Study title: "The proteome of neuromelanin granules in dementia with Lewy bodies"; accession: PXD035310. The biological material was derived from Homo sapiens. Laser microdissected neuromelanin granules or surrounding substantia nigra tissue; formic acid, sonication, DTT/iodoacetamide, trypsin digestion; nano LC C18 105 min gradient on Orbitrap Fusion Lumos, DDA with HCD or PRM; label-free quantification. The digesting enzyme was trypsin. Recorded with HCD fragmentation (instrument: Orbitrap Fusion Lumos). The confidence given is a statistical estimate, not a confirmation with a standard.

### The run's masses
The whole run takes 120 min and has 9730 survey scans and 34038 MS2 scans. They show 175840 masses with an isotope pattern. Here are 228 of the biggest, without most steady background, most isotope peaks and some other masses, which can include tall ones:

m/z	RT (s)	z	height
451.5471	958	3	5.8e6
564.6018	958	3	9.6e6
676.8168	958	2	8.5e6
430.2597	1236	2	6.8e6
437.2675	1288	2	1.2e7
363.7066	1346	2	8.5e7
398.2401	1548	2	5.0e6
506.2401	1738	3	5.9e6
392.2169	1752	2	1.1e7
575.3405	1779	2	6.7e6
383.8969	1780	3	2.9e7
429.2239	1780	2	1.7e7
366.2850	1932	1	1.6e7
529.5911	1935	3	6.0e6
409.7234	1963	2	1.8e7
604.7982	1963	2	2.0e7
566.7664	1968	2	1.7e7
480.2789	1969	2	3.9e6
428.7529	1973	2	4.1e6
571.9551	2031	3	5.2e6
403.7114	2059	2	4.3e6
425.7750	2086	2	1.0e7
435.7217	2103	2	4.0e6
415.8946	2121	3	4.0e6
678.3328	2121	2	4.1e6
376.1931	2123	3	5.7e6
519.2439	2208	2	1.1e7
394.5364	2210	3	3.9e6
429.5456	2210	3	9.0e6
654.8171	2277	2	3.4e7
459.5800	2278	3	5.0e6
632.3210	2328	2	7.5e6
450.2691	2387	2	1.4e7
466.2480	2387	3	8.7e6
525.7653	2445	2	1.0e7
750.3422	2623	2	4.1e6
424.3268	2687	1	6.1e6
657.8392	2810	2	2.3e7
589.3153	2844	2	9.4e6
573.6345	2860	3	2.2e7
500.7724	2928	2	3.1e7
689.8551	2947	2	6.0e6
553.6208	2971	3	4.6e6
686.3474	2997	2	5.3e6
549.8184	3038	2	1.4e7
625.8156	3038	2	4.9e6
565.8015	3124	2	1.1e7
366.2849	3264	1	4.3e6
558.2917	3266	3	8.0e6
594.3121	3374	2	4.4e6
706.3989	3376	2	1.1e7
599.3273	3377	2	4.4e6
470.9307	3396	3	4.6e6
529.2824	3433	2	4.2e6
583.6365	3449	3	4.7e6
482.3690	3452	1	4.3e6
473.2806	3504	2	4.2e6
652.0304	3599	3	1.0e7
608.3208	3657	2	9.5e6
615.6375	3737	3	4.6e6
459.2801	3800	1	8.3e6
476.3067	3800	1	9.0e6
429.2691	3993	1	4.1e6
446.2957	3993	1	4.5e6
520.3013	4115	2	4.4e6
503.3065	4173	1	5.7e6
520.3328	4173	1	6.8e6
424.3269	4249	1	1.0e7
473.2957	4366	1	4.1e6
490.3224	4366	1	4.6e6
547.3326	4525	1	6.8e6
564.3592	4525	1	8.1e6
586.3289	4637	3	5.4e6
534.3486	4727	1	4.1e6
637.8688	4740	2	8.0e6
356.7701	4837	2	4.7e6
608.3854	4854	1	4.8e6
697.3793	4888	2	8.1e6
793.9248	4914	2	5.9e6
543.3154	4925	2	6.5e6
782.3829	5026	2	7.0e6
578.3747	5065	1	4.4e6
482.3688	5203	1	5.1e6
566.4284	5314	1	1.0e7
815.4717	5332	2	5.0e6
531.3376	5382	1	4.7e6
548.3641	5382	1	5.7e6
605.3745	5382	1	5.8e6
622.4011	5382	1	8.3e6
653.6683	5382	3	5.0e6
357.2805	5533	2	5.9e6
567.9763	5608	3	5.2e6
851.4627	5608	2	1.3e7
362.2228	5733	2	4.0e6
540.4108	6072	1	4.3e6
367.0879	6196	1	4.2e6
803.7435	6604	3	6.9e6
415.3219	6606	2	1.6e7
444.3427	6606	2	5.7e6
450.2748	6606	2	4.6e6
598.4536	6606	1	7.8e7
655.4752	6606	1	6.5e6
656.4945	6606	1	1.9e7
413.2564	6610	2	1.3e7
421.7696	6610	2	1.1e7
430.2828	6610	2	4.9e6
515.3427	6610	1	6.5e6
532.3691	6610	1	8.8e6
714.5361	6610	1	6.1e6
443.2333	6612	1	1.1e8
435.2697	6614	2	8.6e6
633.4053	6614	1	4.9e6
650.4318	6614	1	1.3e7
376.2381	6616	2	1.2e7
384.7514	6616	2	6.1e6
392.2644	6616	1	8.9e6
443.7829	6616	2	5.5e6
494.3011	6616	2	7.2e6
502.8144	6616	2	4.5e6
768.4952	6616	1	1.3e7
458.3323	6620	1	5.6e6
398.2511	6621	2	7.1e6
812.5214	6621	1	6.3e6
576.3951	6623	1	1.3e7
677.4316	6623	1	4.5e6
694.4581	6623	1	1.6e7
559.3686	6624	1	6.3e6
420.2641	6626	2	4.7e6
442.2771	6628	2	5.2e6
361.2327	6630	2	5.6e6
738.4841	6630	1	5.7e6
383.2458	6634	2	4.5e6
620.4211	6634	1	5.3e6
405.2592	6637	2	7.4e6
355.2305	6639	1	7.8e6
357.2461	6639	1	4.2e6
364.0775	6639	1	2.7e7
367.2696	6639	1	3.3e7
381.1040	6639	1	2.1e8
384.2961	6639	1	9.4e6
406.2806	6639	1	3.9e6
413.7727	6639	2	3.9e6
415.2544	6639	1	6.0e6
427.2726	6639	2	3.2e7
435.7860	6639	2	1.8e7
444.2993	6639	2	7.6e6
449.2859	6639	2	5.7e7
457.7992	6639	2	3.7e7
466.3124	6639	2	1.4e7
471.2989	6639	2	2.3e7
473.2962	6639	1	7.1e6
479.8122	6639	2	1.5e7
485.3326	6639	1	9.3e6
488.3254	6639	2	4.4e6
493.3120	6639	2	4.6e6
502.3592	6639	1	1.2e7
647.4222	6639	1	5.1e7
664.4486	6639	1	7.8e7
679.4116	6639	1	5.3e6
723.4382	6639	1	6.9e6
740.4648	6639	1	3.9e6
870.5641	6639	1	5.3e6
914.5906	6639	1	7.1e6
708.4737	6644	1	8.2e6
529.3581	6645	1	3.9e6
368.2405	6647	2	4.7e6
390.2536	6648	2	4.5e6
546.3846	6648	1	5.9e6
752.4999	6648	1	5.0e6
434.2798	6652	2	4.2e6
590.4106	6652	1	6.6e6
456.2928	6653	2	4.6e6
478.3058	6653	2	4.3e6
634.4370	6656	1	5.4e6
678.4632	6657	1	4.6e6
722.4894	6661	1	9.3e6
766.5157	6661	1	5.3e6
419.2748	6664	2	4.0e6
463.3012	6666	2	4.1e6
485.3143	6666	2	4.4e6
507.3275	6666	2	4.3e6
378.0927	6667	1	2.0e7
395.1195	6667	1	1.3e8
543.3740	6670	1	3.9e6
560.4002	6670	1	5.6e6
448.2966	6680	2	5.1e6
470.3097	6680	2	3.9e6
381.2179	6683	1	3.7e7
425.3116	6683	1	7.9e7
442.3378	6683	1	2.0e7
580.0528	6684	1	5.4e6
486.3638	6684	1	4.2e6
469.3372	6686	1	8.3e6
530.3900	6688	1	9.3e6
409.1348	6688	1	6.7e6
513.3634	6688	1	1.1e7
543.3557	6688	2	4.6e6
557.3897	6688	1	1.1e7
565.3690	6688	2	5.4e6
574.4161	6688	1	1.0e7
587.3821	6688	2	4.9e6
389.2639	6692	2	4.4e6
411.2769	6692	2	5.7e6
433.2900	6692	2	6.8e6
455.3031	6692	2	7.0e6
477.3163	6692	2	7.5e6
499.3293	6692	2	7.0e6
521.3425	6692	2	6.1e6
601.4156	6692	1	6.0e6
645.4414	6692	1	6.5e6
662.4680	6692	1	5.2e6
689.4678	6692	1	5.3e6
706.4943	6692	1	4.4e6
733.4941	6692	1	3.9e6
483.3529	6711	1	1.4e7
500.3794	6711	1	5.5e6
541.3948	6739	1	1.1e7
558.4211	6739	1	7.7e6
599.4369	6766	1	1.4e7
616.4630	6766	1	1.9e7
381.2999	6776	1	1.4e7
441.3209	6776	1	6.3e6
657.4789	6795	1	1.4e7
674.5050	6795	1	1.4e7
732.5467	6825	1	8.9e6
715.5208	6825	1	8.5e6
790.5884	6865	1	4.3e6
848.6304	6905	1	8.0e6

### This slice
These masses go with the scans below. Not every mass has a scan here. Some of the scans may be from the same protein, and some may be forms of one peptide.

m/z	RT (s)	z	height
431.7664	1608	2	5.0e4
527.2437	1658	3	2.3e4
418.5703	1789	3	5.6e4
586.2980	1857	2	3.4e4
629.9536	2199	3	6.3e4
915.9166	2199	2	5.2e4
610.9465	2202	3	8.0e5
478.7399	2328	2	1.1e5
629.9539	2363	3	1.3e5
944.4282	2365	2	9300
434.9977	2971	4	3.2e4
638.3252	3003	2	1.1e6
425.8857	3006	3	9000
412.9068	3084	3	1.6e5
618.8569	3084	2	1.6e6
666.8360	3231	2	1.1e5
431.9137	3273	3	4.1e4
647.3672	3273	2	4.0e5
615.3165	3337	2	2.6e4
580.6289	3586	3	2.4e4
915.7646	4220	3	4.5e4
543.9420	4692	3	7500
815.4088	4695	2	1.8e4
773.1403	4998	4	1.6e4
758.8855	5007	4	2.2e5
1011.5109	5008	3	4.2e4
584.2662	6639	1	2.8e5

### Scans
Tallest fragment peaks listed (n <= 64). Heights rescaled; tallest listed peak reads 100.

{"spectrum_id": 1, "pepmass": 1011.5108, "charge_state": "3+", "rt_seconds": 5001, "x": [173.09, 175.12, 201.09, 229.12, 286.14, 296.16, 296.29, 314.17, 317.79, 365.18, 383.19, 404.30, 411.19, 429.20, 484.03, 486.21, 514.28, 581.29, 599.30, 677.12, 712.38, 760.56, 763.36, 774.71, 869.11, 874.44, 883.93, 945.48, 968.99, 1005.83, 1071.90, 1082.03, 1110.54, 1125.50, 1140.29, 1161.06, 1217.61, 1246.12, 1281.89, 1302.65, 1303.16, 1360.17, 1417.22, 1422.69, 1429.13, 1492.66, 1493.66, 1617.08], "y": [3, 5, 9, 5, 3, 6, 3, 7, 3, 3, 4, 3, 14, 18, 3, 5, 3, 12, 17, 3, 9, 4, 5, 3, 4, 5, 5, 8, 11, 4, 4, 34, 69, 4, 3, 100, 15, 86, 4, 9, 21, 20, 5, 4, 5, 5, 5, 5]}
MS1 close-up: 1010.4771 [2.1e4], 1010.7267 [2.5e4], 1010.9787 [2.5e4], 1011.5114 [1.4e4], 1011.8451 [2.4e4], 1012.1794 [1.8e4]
Top candidate: EALDLGITGPEGIEISRPEELEAEATHR, probability 0.90
Protein: Dihydropyrimidinase-related protein 5 (DPYSL5, Q9BPU6)
Assigned peaks: y1 at 175.12 | y15^2 at 883.93 | y17^2 at 968.99 | y19^2 at 1082.03 | y20^2 at 1110.54 | y21^2 at 1161.06 | y22^2 at 1217.61 | y23^2 at 1246.12 | y24^2 at 1302.65 | y25^2 at 1360.17 | b2 at 201.09 | b3 at 314.17 | b4 at 429.20 | b6 at 599.30 | b7 at 712.38 | b3-H2O at 296.16 | b4-H2O at 411.19 | b6-H2O at 581.29 | a2 at 173.09 | parent-NH3^3 at 1005.83 | int. LD at 229.12 | int. DLG at 286.14 | y24^2 M+1 at 1303.16

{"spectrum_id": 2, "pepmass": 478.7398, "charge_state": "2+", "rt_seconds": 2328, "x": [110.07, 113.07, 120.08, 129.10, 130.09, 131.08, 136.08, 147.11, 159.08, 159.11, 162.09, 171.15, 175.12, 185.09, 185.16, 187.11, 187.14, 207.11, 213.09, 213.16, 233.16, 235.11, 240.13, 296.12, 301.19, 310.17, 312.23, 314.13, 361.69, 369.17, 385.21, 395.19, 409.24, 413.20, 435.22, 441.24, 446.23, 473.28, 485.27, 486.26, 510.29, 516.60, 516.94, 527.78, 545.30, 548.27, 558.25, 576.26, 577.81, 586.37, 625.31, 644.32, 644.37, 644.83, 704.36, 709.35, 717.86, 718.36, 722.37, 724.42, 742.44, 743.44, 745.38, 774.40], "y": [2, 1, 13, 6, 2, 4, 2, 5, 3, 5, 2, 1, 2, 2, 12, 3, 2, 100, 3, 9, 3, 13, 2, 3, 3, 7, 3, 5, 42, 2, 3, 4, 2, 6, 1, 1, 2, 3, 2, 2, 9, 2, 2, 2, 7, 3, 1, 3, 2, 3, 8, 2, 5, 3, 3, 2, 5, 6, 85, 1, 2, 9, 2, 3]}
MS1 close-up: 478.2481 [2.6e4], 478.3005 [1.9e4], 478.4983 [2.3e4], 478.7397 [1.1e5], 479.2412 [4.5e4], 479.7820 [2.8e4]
Top candidate: SFPDTVYK, probability 0.99
Protein: Dihydropyrimidinase-related protein 5 (DPYSL5, Q9BPU6)
Assigned peaks: y1 at 147.11 | y2 at 310.17 | y3 at 409.24 | y4 at 510.29 | y5 at 625.31 | y6 at 722.37 | y6^2 at 361.69 | y7^2 at 435.22 | b2 at 235.11 | y1-H2O at 129.10 | y1-NH3 at 130.09 | y6-H2O at 704.36 | a2 at 207.11 | int. PD-CO at 185.09 | int. PD at 213.09 | int. PDT-H2O at 296.12 | int. PDT at 314.13 | int. PDTV at 413.20 | int. PDTVY at 576.26 | imm(F) at 120.08 | imm(Y) at 136.08
Probable second peptide in the scan: LVVVGAGGVGK (2+), giving b2 at 213.16 | b3 at 312.23 | y7 at 545.30 | y8 at 644.37 | y9 at 743.44

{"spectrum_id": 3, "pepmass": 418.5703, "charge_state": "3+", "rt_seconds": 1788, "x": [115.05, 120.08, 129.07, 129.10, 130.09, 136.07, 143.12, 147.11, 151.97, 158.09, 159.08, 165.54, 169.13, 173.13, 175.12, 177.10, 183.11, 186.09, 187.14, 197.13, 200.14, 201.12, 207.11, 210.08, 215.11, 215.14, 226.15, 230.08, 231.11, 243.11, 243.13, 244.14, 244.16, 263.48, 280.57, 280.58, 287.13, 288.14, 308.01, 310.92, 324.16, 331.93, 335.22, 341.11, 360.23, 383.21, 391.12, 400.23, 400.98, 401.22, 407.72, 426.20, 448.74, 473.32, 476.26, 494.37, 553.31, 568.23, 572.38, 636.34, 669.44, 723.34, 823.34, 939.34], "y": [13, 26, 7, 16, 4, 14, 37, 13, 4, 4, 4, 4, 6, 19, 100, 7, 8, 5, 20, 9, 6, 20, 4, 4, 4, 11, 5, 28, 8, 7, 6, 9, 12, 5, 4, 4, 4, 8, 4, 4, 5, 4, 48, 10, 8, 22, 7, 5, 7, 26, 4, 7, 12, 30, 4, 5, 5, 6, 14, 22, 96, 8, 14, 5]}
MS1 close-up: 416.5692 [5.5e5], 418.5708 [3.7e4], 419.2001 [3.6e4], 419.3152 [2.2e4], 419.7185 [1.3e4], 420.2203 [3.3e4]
Top candidate: GGQDNIPVLK[Carbamidomethyl]R, probability 0.90
Protein: Sodium/potassium-transporting ATPase subunit alpha-3 (ATP1A3, P13637)
Assigned peaks: y1 at 175.12 | y2 at 360.23 | y3 at 473.32 | y4 at 572.38 | y5 at 669.44 | y5^2 at 335.22 | b2 at 115.05 | b3 at 243.11 | y1-NH3 at 158.09 | b4-NH3 at 341.11 | b6-NH3 at 568.23 | a3 at 215.11

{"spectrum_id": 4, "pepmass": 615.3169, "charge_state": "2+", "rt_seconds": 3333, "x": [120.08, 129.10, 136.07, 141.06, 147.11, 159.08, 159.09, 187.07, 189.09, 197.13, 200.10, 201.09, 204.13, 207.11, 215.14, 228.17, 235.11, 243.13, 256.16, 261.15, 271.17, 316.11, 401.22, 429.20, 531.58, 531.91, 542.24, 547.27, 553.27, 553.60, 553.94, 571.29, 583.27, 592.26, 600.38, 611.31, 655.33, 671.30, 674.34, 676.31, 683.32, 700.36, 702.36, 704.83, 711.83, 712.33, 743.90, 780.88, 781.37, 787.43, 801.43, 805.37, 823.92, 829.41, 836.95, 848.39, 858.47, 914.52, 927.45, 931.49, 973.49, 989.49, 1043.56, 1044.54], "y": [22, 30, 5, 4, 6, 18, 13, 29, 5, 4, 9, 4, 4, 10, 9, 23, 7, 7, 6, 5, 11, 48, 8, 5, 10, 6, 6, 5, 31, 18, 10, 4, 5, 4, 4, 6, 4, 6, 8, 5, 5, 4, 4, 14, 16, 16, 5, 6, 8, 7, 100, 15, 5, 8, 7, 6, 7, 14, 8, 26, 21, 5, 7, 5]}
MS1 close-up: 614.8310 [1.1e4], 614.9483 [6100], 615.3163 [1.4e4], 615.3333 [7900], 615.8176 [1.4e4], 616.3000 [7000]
Top candidate: DAELPSEEVLK, probability 0.90
Protein: Reticulon-3 (RTN3, O95197)
Assigned peaks: y1 at 147.11 | y7 at 801.43 | y7^2 at 401.22 | y8 at 914.52 | y9 at 1043.56 | b2 at 187.07 | b3 at 316.11 | b4 at 429.20 | y1-H2O at 129.10 | a2 at 159.08 | int. PSEEV at 542.24

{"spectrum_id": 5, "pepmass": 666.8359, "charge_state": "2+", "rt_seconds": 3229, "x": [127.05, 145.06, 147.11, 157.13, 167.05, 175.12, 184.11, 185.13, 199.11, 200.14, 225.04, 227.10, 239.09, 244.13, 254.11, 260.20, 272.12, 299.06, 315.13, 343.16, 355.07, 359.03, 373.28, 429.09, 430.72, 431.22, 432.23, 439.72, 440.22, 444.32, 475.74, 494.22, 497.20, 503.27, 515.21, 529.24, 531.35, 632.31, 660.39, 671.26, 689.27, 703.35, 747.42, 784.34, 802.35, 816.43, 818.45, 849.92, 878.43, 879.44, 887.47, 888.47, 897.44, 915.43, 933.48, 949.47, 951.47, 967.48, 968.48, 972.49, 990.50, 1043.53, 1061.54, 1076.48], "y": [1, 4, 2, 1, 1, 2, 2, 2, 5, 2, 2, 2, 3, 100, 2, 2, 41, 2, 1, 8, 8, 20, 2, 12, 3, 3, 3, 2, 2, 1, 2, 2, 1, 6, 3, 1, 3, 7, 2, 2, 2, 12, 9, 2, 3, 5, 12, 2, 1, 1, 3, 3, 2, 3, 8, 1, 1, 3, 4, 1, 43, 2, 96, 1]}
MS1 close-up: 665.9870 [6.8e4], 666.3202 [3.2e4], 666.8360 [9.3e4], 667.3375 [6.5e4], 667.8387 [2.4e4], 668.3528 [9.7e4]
Top candidate: [Carbamidomethyl]-DVAGDASESALLK, probability 0.45 or D[Carbamidomethyl]VAGDASESALLK, probability 0.20
The doubt is over which residue is modified.
Protein: Sodium/potassium-transporting ATPase subunit alpha-3 (ATP1A3, P13637), if the peptide is right
Assigned peaks for the first candidate: y1 at 147.11 | y2 at 260.20 | y3 at 373.28 | y4 at 444.32 | y5 at 531.35 | y6 at 660.39 | y7 at 747.42 | y8 at 818.45 | y9 at 933.48 | y10 at 990.50 | y11 at 1061.54 | b2 at 272.12 | b3 at 343.16 | b5 at 515.21 | y10-H2O at 972.49 | y11-H2O at 1043.53 | b2-H2O at 254.11 | b5-H2O at 497.20 | a1 at 145.06 | a2 at 244.13 | int. AL-CO at 157.13 | int. AL at 185.13 | int. AGDA at 315.13

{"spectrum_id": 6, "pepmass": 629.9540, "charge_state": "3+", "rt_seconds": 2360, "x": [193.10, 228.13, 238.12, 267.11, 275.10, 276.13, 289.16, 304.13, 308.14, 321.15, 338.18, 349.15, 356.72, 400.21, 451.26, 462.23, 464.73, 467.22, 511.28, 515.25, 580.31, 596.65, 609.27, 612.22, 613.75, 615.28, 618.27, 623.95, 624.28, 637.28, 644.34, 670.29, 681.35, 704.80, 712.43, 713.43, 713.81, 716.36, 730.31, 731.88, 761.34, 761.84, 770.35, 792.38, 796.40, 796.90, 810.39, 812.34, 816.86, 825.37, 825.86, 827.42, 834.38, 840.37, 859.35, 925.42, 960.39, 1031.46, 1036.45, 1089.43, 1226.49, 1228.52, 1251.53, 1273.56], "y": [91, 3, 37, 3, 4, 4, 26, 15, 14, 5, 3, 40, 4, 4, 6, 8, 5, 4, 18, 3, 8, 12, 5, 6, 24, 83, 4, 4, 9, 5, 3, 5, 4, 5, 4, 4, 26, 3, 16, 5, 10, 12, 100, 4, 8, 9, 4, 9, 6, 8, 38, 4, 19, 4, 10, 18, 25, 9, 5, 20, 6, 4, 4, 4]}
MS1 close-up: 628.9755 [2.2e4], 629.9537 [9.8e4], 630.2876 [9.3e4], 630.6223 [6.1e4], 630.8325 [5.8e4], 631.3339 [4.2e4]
Top candidate: [Carbamidomethyl]-YQLSIHETEDPNDNR, probability 0.85
Protein: Sodium/potassium-transporting ATPase subunit alpha-3 (ATP1A3, P13637)
Assigned peaks: y2 at 289.16 | y5 at 615.28 | y5^2 at 308.14 | y6 at 730.31 | y7 at 859.35 | y8 at 960.39 | y9 at 1089.43 | y10 at 1226.49 | y10^2 at 613.75 | y11^2 at 670.29 | y12^2 at 713.81 | y13^2 at 770.35 | y14^2 at 834.38 | b2 at 349.15 | b3 at 462.23 | b6^2 at 400.21 | b7^2 at 464.73 | b8^2 at 515.25 | b10 at 1273.56 | b10^2 at 637.28 | y12-H2O^2 at 704.80 | y13-H2O^2 at 761.34 | y13-NH3^2 at 761.84 | y14-H2O^2 at 825.37 | y14-NH3^2 at 825.86 | b5-H2O at 644.34 | a1 at 193.10 | a2 at 321.15 | parent-H2O^3 at 623.95 | parent-NH3^3 at 624.28 | int. HE at 267.11 | int. SIH at 338.18 | int. LSIH at 451.26 | int. SIHE at 467.22

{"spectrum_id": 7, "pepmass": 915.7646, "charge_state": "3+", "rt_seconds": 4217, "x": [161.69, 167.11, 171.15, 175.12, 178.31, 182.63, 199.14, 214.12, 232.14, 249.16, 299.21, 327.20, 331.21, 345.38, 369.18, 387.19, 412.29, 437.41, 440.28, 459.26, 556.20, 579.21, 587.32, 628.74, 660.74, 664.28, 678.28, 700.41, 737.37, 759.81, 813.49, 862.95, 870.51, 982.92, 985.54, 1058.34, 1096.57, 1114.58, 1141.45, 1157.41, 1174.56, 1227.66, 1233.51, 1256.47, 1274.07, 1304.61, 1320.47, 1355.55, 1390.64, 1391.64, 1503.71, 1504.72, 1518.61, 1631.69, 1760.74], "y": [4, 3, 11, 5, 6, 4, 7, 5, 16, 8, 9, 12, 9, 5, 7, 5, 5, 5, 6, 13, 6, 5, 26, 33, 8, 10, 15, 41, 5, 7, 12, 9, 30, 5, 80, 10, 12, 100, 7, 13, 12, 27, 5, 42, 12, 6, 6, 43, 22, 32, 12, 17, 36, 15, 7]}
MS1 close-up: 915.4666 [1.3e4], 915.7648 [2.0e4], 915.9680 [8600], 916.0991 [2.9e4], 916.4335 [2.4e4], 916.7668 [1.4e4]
Top candidate: VVNDDC[Carbamidomethyl]THEADVYIEN[Deamidated]GIIQQVGR, probability 0.99
Protein: Dihydropyrimidinase-related protein 5 (DPYSL5, Q9BPU6)
Assigned peaks: y1 at 175.12 | y2 at 232.14 | y3 at 331.21 | y4 at 459.26 | y5 at 587.32 | y6 at 700.41 | y7 at 813.49 | y8 at 870.51 | y9 at 985.54 | y10 at 1114.58 | y11 at 1227.66 | y22^2 at 1274.07 | b2 at 199.14 | b10 at 1141.45 | b11 at 1256.47 | b11^2 at 628.74 | b12 at 1355.55 | b12^2 at 678.28 | b13 at 1518.61 | b13^2 at 759.81 | b14 at 1631.69 | b15 at 1760.74 | y10-H2O at 1096.57 | a2 at 171.15 | int. VN at 214.12

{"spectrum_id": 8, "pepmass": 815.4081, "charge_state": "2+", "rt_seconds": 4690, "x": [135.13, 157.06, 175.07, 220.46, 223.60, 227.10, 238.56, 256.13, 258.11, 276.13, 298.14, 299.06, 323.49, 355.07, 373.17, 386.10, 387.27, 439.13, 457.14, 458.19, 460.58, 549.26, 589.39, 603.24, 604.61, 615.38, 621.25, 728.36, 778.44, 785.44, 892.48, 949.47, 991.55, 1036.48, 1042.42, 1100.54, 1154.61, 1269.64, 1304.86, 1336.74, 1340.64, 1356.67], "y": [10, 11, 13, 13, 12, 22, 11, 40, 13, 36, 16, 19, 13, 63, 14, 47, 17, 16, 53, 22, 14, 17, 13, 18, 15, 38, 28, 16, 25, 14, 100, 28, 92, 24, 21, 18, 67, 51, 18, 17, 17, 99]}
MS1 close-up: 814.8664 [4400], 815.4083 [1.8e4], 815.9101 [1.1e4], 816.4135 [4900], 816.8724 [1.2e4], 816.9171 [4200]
Top candidate: SSVSDYVNYDIIVR, probability 0.99
Protein: Sphingosine 1-phosphate receptor 1 (S1PR1, P21453)
Assigned peaks: y3 at 387.27 | y5 at 615.38 | y6 at 778.44 | y7 at 892.48 | y8 at 991.55 | y9 at 1154.61 | y10 at 1269.64 | y11 at 1356.67 | b2 at 175.07 | b2-H2O at 157.06 | b3-H2O at 256.13 | b5-H2O at 458.19 | b6-H2O at 621.25

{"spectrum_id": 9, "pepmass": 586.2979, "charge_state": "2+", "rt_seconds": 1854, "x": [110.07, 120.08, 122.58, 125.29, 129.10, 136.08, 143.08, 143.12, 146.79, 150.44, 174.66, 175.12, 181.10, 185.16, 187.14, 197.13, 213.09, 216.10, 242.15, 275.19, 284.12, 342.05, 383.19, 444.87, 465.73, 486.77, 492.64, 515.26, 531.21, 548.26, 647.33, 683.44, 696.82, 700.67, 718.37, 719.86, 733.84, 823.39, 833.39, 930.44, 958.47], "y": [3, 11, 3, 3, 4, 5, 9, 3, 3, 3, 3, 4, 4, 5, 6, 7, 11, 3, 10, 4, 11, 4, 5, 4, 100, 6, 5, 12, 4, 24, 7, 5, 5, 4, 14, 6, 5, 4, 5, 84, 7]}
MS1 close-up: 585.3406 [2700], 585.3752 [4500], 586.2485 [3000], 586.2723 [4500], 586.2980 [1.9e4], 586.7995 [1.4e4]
Top candidate: AAVPDAVGK[Formyl]C[Carbamidomethyl]R, probability 0.85
Protein: Sodium/potassium-transporting ATPase subunit alpha-3 (ATP1A3, P13637) (or a close relative)
Assigned peaks: y1 at 175.12 | y4 at 548.26 | y5 at 647.33 | y6 at 718.37 | y7 at 833.39 | y8 at 930.44 | y8^2 at 465.73 | y9^2 at 515.26 | b2 at 143.08 | b3 at 242.15 | int. VP at 197.13 | int. PD at 213.09 | int. PDA at 284.12 | int. AVPD at 383.19

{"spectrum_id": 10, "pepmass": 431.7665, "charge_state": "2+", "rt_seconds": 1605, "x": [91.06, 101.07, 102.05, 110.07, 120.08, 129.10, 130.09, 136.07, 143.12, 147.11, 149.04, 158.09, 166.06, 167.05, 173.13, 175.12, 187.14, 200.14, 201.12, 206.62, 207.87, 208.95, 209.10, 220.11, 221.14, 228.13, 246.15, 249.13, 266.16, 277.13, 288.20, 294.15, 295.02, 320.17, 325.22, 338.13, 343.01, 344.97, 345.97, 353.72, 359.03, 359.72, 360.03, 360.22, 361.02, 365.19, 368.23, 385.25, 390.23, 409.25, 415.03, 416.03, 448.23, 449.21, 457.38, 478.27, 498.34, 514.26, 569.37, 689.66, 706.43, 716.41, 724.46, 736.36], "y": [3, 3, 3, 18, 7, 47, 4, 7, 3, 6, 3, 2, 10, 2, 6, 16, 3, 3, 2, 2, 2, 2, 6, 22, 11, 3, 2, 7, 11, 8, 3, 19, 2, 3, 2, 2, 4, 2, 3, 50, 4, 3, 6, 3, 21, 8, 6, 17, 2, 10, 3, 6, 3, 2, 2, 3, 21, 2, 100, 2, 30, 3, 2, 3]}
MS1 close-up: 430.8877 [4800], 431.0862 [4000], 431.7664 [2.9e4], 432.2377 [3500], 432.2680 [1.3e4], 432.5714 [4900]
Top candidate: [Carbamidomethyl]-VHAIPLR, probability 0.85
Protein: Guanine nucleotide-binding protein G(I)/G(S)/G(T) subunit beta-1 (GNB1, P62873) (or a close relative)
Assigned peaks: y1 at 175.12 | y2 at 288.20 | y3 at 385.25 | y4 at 498.34 | y5 at 569.37 | y6 at 706.43 | y6^2 at 353.72 | b2 at 294.15 | b3 at 365.19 | b4 at 478.27 | y1-NH3 at 158.09 | y3-NH3 at 368.23 | a1 at 129.10 | a2 at 266.16 | int. HA at 209.10 | imm(H) at 110.07

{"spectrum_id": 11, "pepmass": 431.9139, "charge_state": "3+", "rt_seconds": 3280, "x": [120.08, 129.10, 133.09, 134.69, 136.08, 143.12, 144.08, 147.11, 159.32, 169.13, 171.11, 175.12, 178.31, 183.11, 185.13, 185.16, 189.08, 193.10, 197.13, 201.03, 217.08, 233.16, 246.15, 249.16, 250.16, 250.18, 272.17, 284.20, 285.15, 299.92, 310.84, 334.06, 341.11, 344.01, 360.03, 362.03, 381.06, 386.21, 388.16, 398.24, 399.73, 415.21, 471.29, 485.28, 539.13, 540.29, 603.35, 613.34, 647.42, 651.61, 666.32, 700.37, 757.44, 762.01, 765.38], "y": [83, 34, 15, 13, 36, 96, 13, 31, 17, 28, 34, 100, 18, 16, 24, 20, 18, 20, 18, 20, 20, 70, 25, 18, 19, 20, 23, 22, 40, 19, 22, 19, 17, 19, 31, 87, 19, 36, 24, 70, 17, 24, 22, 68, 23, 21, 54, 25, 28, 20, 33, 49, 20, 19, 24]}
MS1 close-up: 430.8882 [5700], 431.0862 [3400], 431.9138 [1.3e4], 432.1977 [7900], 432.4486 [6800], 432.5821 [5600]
Top candidate: [Carbamidomethyl]-LNIPVSQVNPR, probability 0.85
Protein: Sodium/potassium-transporting ATPase subunit alpha-3 (ATP1A3, P13637) (or a close relative)
Assigned peaks: y1 at 175.12 | y2 at 272.17 | y3 at 386.21 | y4 at 485.28 | y5 at 613.34 | y6 at 700.37 | b1 at 171.11 | b2 at 285.15 | b3 at 398.24 | a1 at 143.12

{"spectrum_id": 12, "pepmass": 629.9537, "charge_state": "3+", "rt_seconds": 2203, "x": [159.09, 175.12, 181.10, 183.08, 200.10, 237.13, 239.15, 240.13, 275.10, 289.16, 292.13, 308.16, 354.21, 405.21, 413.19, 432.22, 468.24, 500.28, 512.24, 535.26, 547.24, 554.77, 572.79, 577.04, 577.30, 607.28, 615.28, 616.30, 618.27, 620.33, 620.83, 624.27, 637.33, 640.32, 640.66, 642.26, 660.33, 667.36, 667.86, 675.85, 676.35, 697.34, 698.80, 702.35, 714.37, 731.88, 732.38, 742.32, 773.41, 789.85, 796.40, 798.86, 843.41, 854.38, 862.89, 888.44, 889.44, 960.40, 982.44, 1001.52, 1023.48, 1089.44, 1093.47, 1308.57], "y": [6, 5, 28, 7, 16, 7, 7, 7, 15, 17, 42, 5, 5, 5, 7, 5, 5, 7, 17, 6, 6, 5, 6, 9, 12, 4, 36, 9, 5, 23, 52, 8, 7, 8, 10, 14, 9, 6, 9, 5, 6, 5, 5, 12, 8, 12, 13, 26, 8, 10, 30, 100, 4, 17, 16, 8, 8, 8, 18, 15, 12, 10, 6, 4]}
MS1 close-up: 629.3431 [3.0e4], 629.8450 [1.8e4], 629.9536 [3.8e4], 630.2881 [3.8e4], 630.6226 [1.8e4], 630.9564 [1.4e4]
Same precursor as scan 6, but 3 min earlier. A modification may sit on another residue here, which would move the fragments between the two sites. Shared peaks include that scan's y2, y5, y8 and y9.
Top candidate: YQLSIH[Carbamidomethyl]ETEDPNDNR, probability 0.85
Protein: Sodium/potassium-transporting ATPase subunit alpha-3 (ATP1A3, P13637)
Assigned peaks: y1 at 175.12 | y2 at 289.16 | y5 at 615.28 | y8 at 960.40 | y9 at 1089.44 | y10^2 at 642.26 | y11^2 at 698.80 | y12^2 at 742.32 | y13^2 at 798.86 | y14^2 at 862.89 | b2 at 292.13 | b3 at 405.21 | y13-H2O^2 at 789.85 | y14-NH3^2 at 854.38 | b2-NH3 at 275.10 | parent-NH3^3 at 624.27

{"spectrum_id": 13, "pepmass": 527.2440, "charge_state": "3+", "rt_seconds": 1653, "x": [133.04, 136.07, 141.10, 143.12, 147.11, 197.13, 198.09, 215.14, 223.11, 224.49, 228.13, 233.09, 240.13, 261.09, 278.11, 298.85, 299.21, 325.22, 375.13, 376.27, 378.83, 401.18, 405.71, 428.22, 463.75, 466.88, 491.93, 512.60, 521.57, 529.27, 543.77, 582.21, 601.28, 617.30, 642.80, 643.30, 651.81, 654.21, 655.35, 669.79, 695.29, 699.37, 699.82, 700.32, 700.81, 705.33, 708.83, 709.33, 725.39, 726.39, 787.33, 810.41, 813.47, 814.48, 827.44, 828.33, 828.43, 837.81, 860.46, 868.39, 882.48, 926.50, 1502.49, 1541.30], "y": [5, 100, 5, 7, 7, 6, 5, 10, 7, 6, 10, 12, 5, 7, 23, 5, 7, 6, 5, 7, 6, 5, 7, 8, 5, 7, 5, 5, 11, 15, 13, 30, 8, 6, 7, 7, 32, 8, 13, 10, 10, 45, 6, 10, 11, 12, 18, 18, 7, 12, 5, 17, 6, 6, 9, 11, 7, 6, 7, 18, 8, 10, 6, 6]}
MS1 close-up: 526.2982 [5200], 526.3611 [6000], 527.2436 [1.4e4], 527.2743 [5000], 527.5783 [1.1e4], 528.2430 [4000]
Top candidate: YNTDC[Carbamidomethyl]VQGLTH[Carbamidomethyl]SK, probability 0.70
Protein: Sodium/potassium-transporting ATPase subunit alpha-3 (ATP1A3, P13637), if the peptide is right
Assigned peaks: y1 at 147.11 | y3 at 428.22 | y4 at 529.27 | y6 at 699.37 | y7 at 827.44 | y8 at 926.50 | y8^2 at 463.75 | y9^2 at 543.77 | y10^2 at 601.28 | y11^2 at 651.81 | y12^2 at 708.83 | b2 at 278.11 | b5 at 654.21 | y7-NH3 at 810.41 | y7-NH3^2 at 405.71 | y11-H2O^2 at 642.80 | y11-NH3^2 at 643.30 | y12-H2O^2 at 699.82 | y12-NH3^2 at 700.32 | b2-NH3 at 261.09 | parent-NH3^3 at 521.57 | int. LT-H2O at 197.13 | int. LT at 215.14 | int. VQ at 228.13 | int. DC[Carbamidomethyl]V at 375.13 | imm(C(cam)) at 133.04 | imm(Y) at 136.07 | y12-NH3^2 M+1 at 700.81 | y12^2 M+1 at 709.33

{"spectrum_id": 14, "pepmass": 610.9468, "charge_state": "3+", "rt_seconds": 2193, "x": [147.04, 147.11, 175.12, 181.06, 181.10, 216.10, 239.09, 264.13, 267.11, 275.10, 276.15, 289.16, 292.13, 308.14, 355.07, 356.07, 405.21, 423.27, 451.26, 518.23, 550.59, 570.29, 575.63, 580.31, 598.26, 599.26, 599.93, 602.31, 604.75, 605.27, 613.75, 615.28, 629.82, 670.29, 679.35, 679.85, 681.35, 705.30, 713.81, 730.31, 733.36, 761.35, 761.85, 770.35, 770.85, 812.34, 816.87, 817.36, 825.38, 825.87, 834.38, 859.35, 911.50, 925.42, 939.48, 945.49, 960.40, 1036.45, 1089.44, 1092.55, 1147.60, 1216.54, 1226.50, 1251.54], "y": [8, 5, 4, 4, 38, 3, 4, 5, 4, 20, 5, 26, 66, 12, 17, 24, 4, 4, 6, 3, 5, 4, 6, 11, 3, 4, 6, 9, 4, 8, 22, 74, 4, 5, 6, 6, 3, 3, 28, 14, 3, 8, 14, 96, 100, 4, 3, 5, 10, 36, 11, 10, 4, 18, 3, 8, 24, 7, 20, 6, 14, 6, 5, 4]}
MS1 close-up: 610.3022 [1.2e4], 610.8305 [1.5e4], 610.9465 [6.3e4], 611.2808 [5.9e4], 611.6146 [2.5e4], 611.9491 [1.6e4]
Compared with scan 12, the neutral mass is about 57.02 Da lighter. The peaks in common include scan 12's b2, b3, y1, y2, y5, y8 and y9. Shifted by that mass, divided by the ion's charge: that scan's y10^2 to 613.75, y11^2 to 670.29, y12^2 to 713.81, y13^2 to 770.35, y14^2 to 834.38.
Top candidate: YQLSIHETEDPNDNR, probability 0.99
Protein: Sodium/potassium-transporting ATPase subunit alpha-3 (ATP1A3, P13637)
Assigned peaks: y1 at 175.12 | y2 at 289.16 | y4 at 518.23 | y5 at 615.28 | y5^2 at 308.14 | y6 at 730.31 | y7 at 859.35 | y8 at 960.40 | y9 at 1089.44 | y10 at 1226.50 | y10^2 at 613.75 | y11^2 at 670.29 | y12^2 at 713.81 | y13^2 at 770.35 | y14^2 at 834.38 | b2 at 292.13 | b3 at 405.21 | b10 at 1216.54 | y5-NH3 at 598.26 | y10-H2O^2 at 604.75 | y12-NH3^2 at 705.30 | y13-H2O^2 at 761.35 | y13-NH3^2 at 761.85 | y14-H2O^2 at 825.38 | y14-NH3^2 at 825.87 | b2-NH3 at 275.10 | a2 at 264.13 | parent-NH3^3 at 605.27 | int. HE at 267.11 | int. LSIH at 451.26 | y13^2 M+1 at 770.85

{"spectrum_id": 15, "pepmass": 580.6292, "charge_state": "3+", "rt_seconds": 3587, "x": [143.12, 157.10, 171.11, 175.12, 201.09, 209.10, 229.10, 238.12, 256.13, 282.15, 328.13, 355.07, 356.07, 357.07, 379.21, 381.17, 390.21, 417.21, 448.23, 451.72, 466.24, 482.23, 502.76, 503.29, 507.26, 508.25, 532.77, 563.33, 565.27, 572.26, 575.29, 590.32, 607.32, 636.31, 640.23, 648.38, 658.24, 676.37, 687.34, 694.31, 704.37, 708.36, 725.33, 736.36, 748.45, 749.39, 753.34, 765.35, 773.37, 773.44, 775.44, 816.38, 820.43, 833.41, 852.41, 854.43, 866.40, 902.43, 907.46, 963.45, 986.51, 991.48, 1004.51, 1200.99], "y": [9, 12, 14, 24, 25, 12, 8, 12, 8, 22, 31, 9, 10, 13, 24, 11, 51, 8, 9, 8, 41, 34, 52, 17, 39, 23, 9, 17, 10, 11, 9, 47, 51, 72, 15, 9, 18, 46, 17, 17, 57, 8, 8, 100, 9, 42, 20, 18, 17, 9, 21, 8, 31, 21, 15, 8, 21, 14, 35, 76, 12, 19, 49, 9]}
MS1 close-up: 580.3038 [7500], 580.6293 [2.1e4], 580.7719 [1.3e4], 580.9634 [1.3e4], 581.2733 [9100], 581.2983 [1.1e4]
Top candidate: AHGLEVEPSALEQGFR, probability 0.99
Protein: Haloacid dehalogenase-like hydrolase domain-containing protein 3 (HDHD3, Q9BSH5)
Assigned peaks: y1 at 175.12 | y4 at 507.26 | y5 at 636.31 | y6 at 749.39 | y7 at 820.43 | y8 at 907.46 | y9 at 1004.51 | y9^2 at 502.76 | b2 at 209.10 | b4 at 379.21 | b5 at 508.25 | b6 at 607.32 | b7 at 736.36 | b8 at 833.41 | b8^2 at 417.21 | b10 at 991.48 | b9-H2O at 902.43 | b9-H2O^2 at 451.72 | a7 at 708.36 | int. GL-CO at 143.12 | int. GL at 171.11 | int. PSA-H2O at 238.12 | int. PSA at 256.13
Probable second peptide in the scan: HGGTIPIVPTAEFQDR (3+), giving b5 at 466.24 | y4 at 565.27 | b7 at 676.37 | y5 at 694.31 | y6 at 765.35 | b8 at 775.44 | y7 at 866.40 | y8 at 963.45

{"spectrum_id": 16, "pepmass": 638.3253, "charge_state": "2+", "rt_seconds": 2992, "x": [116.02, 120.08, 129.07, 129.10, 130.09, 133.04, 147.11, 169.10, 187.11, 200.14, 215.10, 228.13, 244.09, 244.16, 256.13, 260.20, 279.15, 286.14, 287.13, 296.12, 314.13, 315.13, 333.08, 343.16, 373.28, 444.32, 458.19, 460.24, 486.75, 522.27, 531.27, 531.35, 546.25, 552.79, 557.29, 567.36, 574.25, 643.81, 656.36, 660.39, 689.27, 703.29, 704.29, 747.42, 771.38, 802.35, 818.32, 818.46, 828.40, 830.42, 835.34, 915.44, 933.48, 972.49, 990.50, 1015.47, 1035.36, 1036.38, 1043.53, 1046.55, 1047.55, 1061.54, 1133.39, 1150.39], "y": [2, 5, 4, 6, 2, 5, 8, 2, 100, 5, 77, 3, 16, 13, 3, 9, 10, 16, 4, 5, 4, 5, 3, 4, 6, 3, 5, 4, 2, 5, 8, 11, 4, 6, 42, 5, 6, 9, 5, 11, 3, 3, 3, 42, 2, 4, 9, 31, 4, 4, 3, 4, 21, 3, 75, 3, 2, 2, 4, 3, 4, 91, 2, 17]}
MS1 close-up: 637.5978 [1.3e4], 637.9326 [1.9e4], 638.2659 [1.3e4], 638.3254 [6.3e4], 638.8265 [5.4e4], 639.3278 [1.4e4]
Top candidate: DVAGDASESALLK, probability 0.99
Protein: Sodium/potassium-transporting ATPase subunit alpha-3 (ATP1A3, P13637)
Assigned peaks: y1 at 147.11 | y2 at 260.20 | y3 at 373.28 | y4 at 444.32 | y5 at 531.35 | y6 at 660.39 | y7 at 747.42 | y8 at 818.46 | y9 at 933.48 | y10 at 990.50 | y11 at 1061.54 | y11^2 at 531.27 | b2 at 215.10 | b3 at 286.14 | b4 at 343.16 | b5 at 458.19 | y1-H2O at 129.10 | y1-NH3 at 130.09 | y10-H2O at 972.49 | y10-H2O^2 at 486.75 | y11-H2O at 1043.53 | y11-H2O^2 at 522.27 | a2 at 187.11 | int. AG at 129.07 | int. VAG at 228.13 | int. AGD at 244.09 | int. AGDA at 315.13

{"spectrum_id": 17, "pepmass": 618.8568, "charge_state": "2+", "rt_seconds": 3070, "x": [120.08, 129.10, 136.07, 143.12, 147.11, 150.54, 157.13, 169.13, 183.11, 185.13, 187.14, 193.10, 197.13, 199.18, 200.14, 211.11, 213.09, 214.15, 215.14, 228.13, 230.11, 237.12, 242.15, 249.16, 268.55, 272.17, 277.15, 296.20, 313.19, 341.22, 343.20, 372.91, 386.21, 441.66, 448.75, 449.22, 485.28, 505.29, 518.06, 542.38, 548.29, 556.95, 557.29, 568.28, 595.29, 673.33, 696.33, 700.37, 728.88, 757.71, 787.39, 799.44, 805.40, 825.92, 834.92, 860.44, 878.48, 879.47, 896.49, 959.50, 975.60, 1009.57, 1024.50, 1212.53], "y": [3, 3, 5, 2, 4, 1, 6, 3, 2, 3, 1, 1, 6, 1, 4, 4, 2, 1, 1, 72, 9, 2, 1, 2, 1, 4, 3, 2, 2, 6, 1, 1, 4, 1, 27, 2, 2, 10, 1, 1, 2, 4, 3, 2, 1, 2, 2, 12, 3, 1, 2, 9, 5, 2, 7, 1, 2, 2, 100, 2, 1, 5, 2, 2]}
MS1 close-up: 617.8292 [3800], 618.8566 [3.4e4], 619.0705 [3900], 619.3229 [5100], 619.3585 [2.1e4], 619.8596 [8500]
Against scan 11, this peptide measures about 57.02 Da lighter. Shared peaks include scan 11's y2, y3, y4 and y6. Moved by the same mass: scan 11's b2 to 228.13, b3 to 341.22.
Top candidate: LNIPVSQVNPR, probability 0.99
Protein: Sodium/potassium-transporting ATPase subunit alpha-3 (ATP1A3, P13637) (or a close relative)
Assigned peaks: y2 at 272.17 | y3 at 386.21 | y4 at 485.28 | y6 at 700.37 | y7 at 799.44 | y8 at 896.49 | y8^2 at 448.75 | y9 at 1009.57 | y9^2 at 505.29 | b2 at 228.13 | b3 at 341.22 | y8-H2O at 878.48 | y8-NH3 at 879.47 | b2-NH3 at 211.11 | a2 at 200.14 | int. PV-CO at 169.13 | int. PV at 197.13

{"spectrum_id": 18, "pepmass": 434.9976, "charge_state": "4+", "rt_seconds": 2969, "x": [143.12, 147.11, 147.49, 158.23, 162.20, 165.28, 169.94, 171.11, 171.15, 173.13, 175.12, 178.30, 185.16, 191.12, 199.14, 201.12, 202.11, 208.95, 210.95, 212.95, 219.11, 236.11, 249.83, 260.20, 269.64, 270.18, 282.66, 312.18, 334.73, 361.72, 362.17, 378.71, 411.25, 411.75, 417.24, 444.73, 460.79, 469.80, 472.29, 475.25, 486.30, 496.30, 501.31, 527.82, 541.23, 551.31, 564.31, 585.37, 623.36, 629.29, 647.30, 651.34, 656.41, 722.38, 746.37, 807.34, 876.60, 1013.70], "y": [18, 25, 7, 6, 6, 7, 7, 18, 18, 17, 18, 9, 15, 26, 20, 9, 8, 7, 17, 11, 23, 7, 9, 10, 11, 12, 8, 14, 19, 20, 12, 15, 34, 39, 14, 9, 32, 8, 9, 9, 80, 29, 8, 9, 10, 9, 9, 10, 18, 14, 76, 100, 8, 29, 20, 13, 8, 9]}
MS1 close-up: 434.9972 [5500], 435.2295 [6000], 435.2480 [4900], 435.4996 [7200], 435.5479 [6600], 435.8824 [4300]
Top candidate: TPYLGDVAVVVHPGK[Carbamidomethyl]K, probability 0.70
Protein: Dihydropyrimidinase-related protein 5 (DPYSL5, Q9BPU6), if the peptide is right
Assigned peaks: y1 at 147.11 | y4 at 486.30 | y5 at 623.36 | y5^2 at 312.18 | y6^2 at 361.72 | y7^2 at 411.25 | y8^2 at 460.79 | y9^2 at 496.30 | b3 at 362.17 | b4 at 475.25 | b6 at 647.30 | b7 at 746.37 | b6-H2O at 629.29 | a2 at 171.11 | int. VAV at 270.18

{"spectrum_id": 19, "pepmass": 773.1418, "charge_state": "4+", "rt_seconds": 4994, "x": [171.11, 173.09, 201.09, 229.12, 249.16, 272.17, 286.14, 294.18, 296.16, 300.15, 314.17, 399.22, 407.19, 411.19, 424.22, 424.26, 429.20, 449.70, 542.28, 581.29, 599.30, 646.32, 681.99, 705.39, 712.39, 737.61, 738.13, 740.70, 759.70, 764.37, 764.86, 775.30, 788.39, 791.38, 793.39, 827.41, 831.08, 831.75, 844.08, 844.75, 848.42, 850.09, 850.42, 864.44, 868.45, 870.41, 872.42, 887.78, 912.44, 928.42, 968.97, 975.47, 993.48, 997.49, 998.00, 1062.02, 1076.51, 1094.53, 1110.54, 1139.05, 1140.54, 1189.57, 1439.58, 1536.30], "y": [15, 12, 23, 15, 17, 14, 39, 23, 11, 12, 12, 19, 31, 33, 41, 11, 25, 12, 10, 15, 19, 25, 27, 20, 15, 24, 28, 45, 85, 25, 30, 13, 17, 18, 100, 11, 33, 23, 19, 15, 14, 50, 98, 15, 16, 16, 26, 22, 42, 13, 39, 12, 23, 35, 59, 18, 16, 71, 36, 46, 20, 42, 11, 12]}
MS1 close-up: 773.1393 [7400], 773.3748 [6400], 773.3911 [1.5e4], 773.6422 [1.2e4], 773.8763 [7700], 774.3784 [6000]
Top candidate: EALDLGITGPEGIEISRPEELEAEATH[Carbamidomethyl]R, probability 0.40 or EALDLGITGPEGIEISRPEELEAE[Carbamidomethyl]ATHR, probability 0.10 or EALDLGITGPEGIEISRPEELE[Carbamidomethyl]AEATHR, probability 0.10
The doubt is over which residue is modified.
Protein: Dihydropyrimidinase-related protein 5 (DPYSL5, Q9BPU6), if the peptide is right
Assigned peaks for the first candidate: y13^2 at 791.38 | y15^2 at 912.44 | y16^3 at 646.32 | y17^2 at 997.49 | y18^2 at 1062.02 | y19^2 at 1110.54 | y19^3 at 740.70 | y20^2 at 1139.05 | y20^3 at 759.70 | y21^2 at 1189.57 | y21^3 at 793.39 | y22^3 at 831.08 | y23^3 at 850.09 | y24^3 at 887.78 | b2 at 201.09 | b3 at 314.17 | b4 at 429.20 | b5 at 542.28 | b6 at 599.30 | b7 at 712.39 | b3-H2O at 296.16 | b4-H2O at 411.19 | b6-H2O at 581.29 | a2 at 173.09 | int. LG at 171.11 | int. LD at 229.12 | int. DLG at 286.14 | int. ALD at 300.15 | int. LDLG at 399.22 | y23^3 M+1 at 850.42 | y17^2 M+1 at 998.00

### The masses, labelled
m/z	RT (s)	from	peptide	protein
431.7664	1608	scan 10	[Carbamidomethyl]-VHAIPLR	GNB1 (or a close relative)
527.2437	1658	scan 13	YNTDC[Carbamidomethyl]VQGLTH[Carbamidomethyl]SK (uncertain)	ATP1A3, if the peptide is right
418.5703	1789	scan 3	GGQDNIPVLK[Carbamidomethyl]R	ATP1A3
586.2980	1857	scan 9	AAVPDAVGK[Formyl]C[Carbamidomethyl]R	ATP1A3 (or a close relative)
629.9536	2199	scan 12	YQLSIH[Carbamidomethyl]ETEDPNDNR	ATP1A3
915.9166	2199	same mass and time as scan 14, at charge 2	YQLSIHETEDPNDNR	ATP1A3
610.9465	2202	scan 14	YQLSIHETEDPNDNR	ATP1A3
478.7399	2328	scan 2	SFPDTVYK	DPYSL5
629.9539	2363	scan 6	[Carbamidomethyl]-YQLSIHETEDPNDNR	ATP1A3
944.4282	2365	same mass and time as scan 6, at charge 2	[Carbamidomethyl]-YQLSIHETEDPNDNR	ATP1A3
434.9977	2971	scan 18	TPYLGDVAVVVHPGK[Carbamidomethyl]K (uncertain)	DPYSL5, if the peptide is right
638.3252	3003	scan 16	DVAGDASESALLK	ATP1A3
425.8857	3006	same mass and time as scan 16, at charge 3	DVAGDASESALLK	ATP1A3
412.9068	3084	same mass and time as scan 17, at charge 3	LNIPVSQVNPR	ATP1A3 (or a close relative)
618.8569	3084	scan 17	LNIPVSQVNPR	ATP1A3 (or a close relative)
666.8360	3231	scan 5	[Carbamidomethyl]-DVAGDASESALLK (only a guess)	ATP1A3, if the peptide is right
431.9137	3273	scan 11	[Carbamidomethyl]-LNIPVSQVNPR	ATP1A3 (or a close relative)
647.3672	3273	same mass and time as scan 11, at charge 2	[Carbamidomethyl]-LNIPVSQVNPR	ATP1A3 (or a close relative)
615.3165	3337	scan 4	DAELPSEEVLK	RTN3
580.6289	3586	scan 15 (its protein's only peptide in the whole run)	AHGLEVEPSALEQGFR	HDHD3 (rests on one peptide)
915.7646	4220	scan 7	VVNDDC[Carbamidomethyl]THEADVYIEN[Deamidated]GIIQQVGR	DPYSL5
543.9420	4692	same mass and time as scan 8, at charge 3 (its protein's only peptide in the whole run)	SSVSDYVNYDIIVR	S1PR1 (rests on one peptide)
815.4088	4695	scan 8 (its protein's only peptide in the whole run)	SSVSDYVNYDIIVR	S1PR1 (rests on one peptide)
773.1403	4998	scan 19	EALDLGITGPEGIEISRPEELEAEATH[Carbamidomethyl]R (only a guess)	DPYSL5, if the peptide is right
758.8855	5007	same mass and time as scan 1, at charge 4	EALDLGITGPEGIEISRPEELEAEATHR	DPYSL5
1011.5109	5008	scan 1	EALDLGITGPEGIEISRPEELEAEATHR	DPYSL5
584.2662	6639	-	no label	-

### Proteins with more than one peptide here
- Scans 1, 2 and 7: 3 peptides of Dihydropyrimidinase-related protein 5 (DPYSL5, Q9BPU6). These scans cover residues 17-40, 204-231 and 466-473 of its 564 residues. Scans 18 and 19 may belong here too.
- Scans 3, 6, 9, 11, 12, 14, 16 and 17: 5 peptides of Sodium/potassium-transporting ATPase subunit alpha-3 (ATP1A3, P13637). These scans cover residues 425-448, 478-492, 587-597 and 638-648 of its 1013 residues. 2 of the peptides could also come from a close relative. Scans 5 and 13 may belong here too.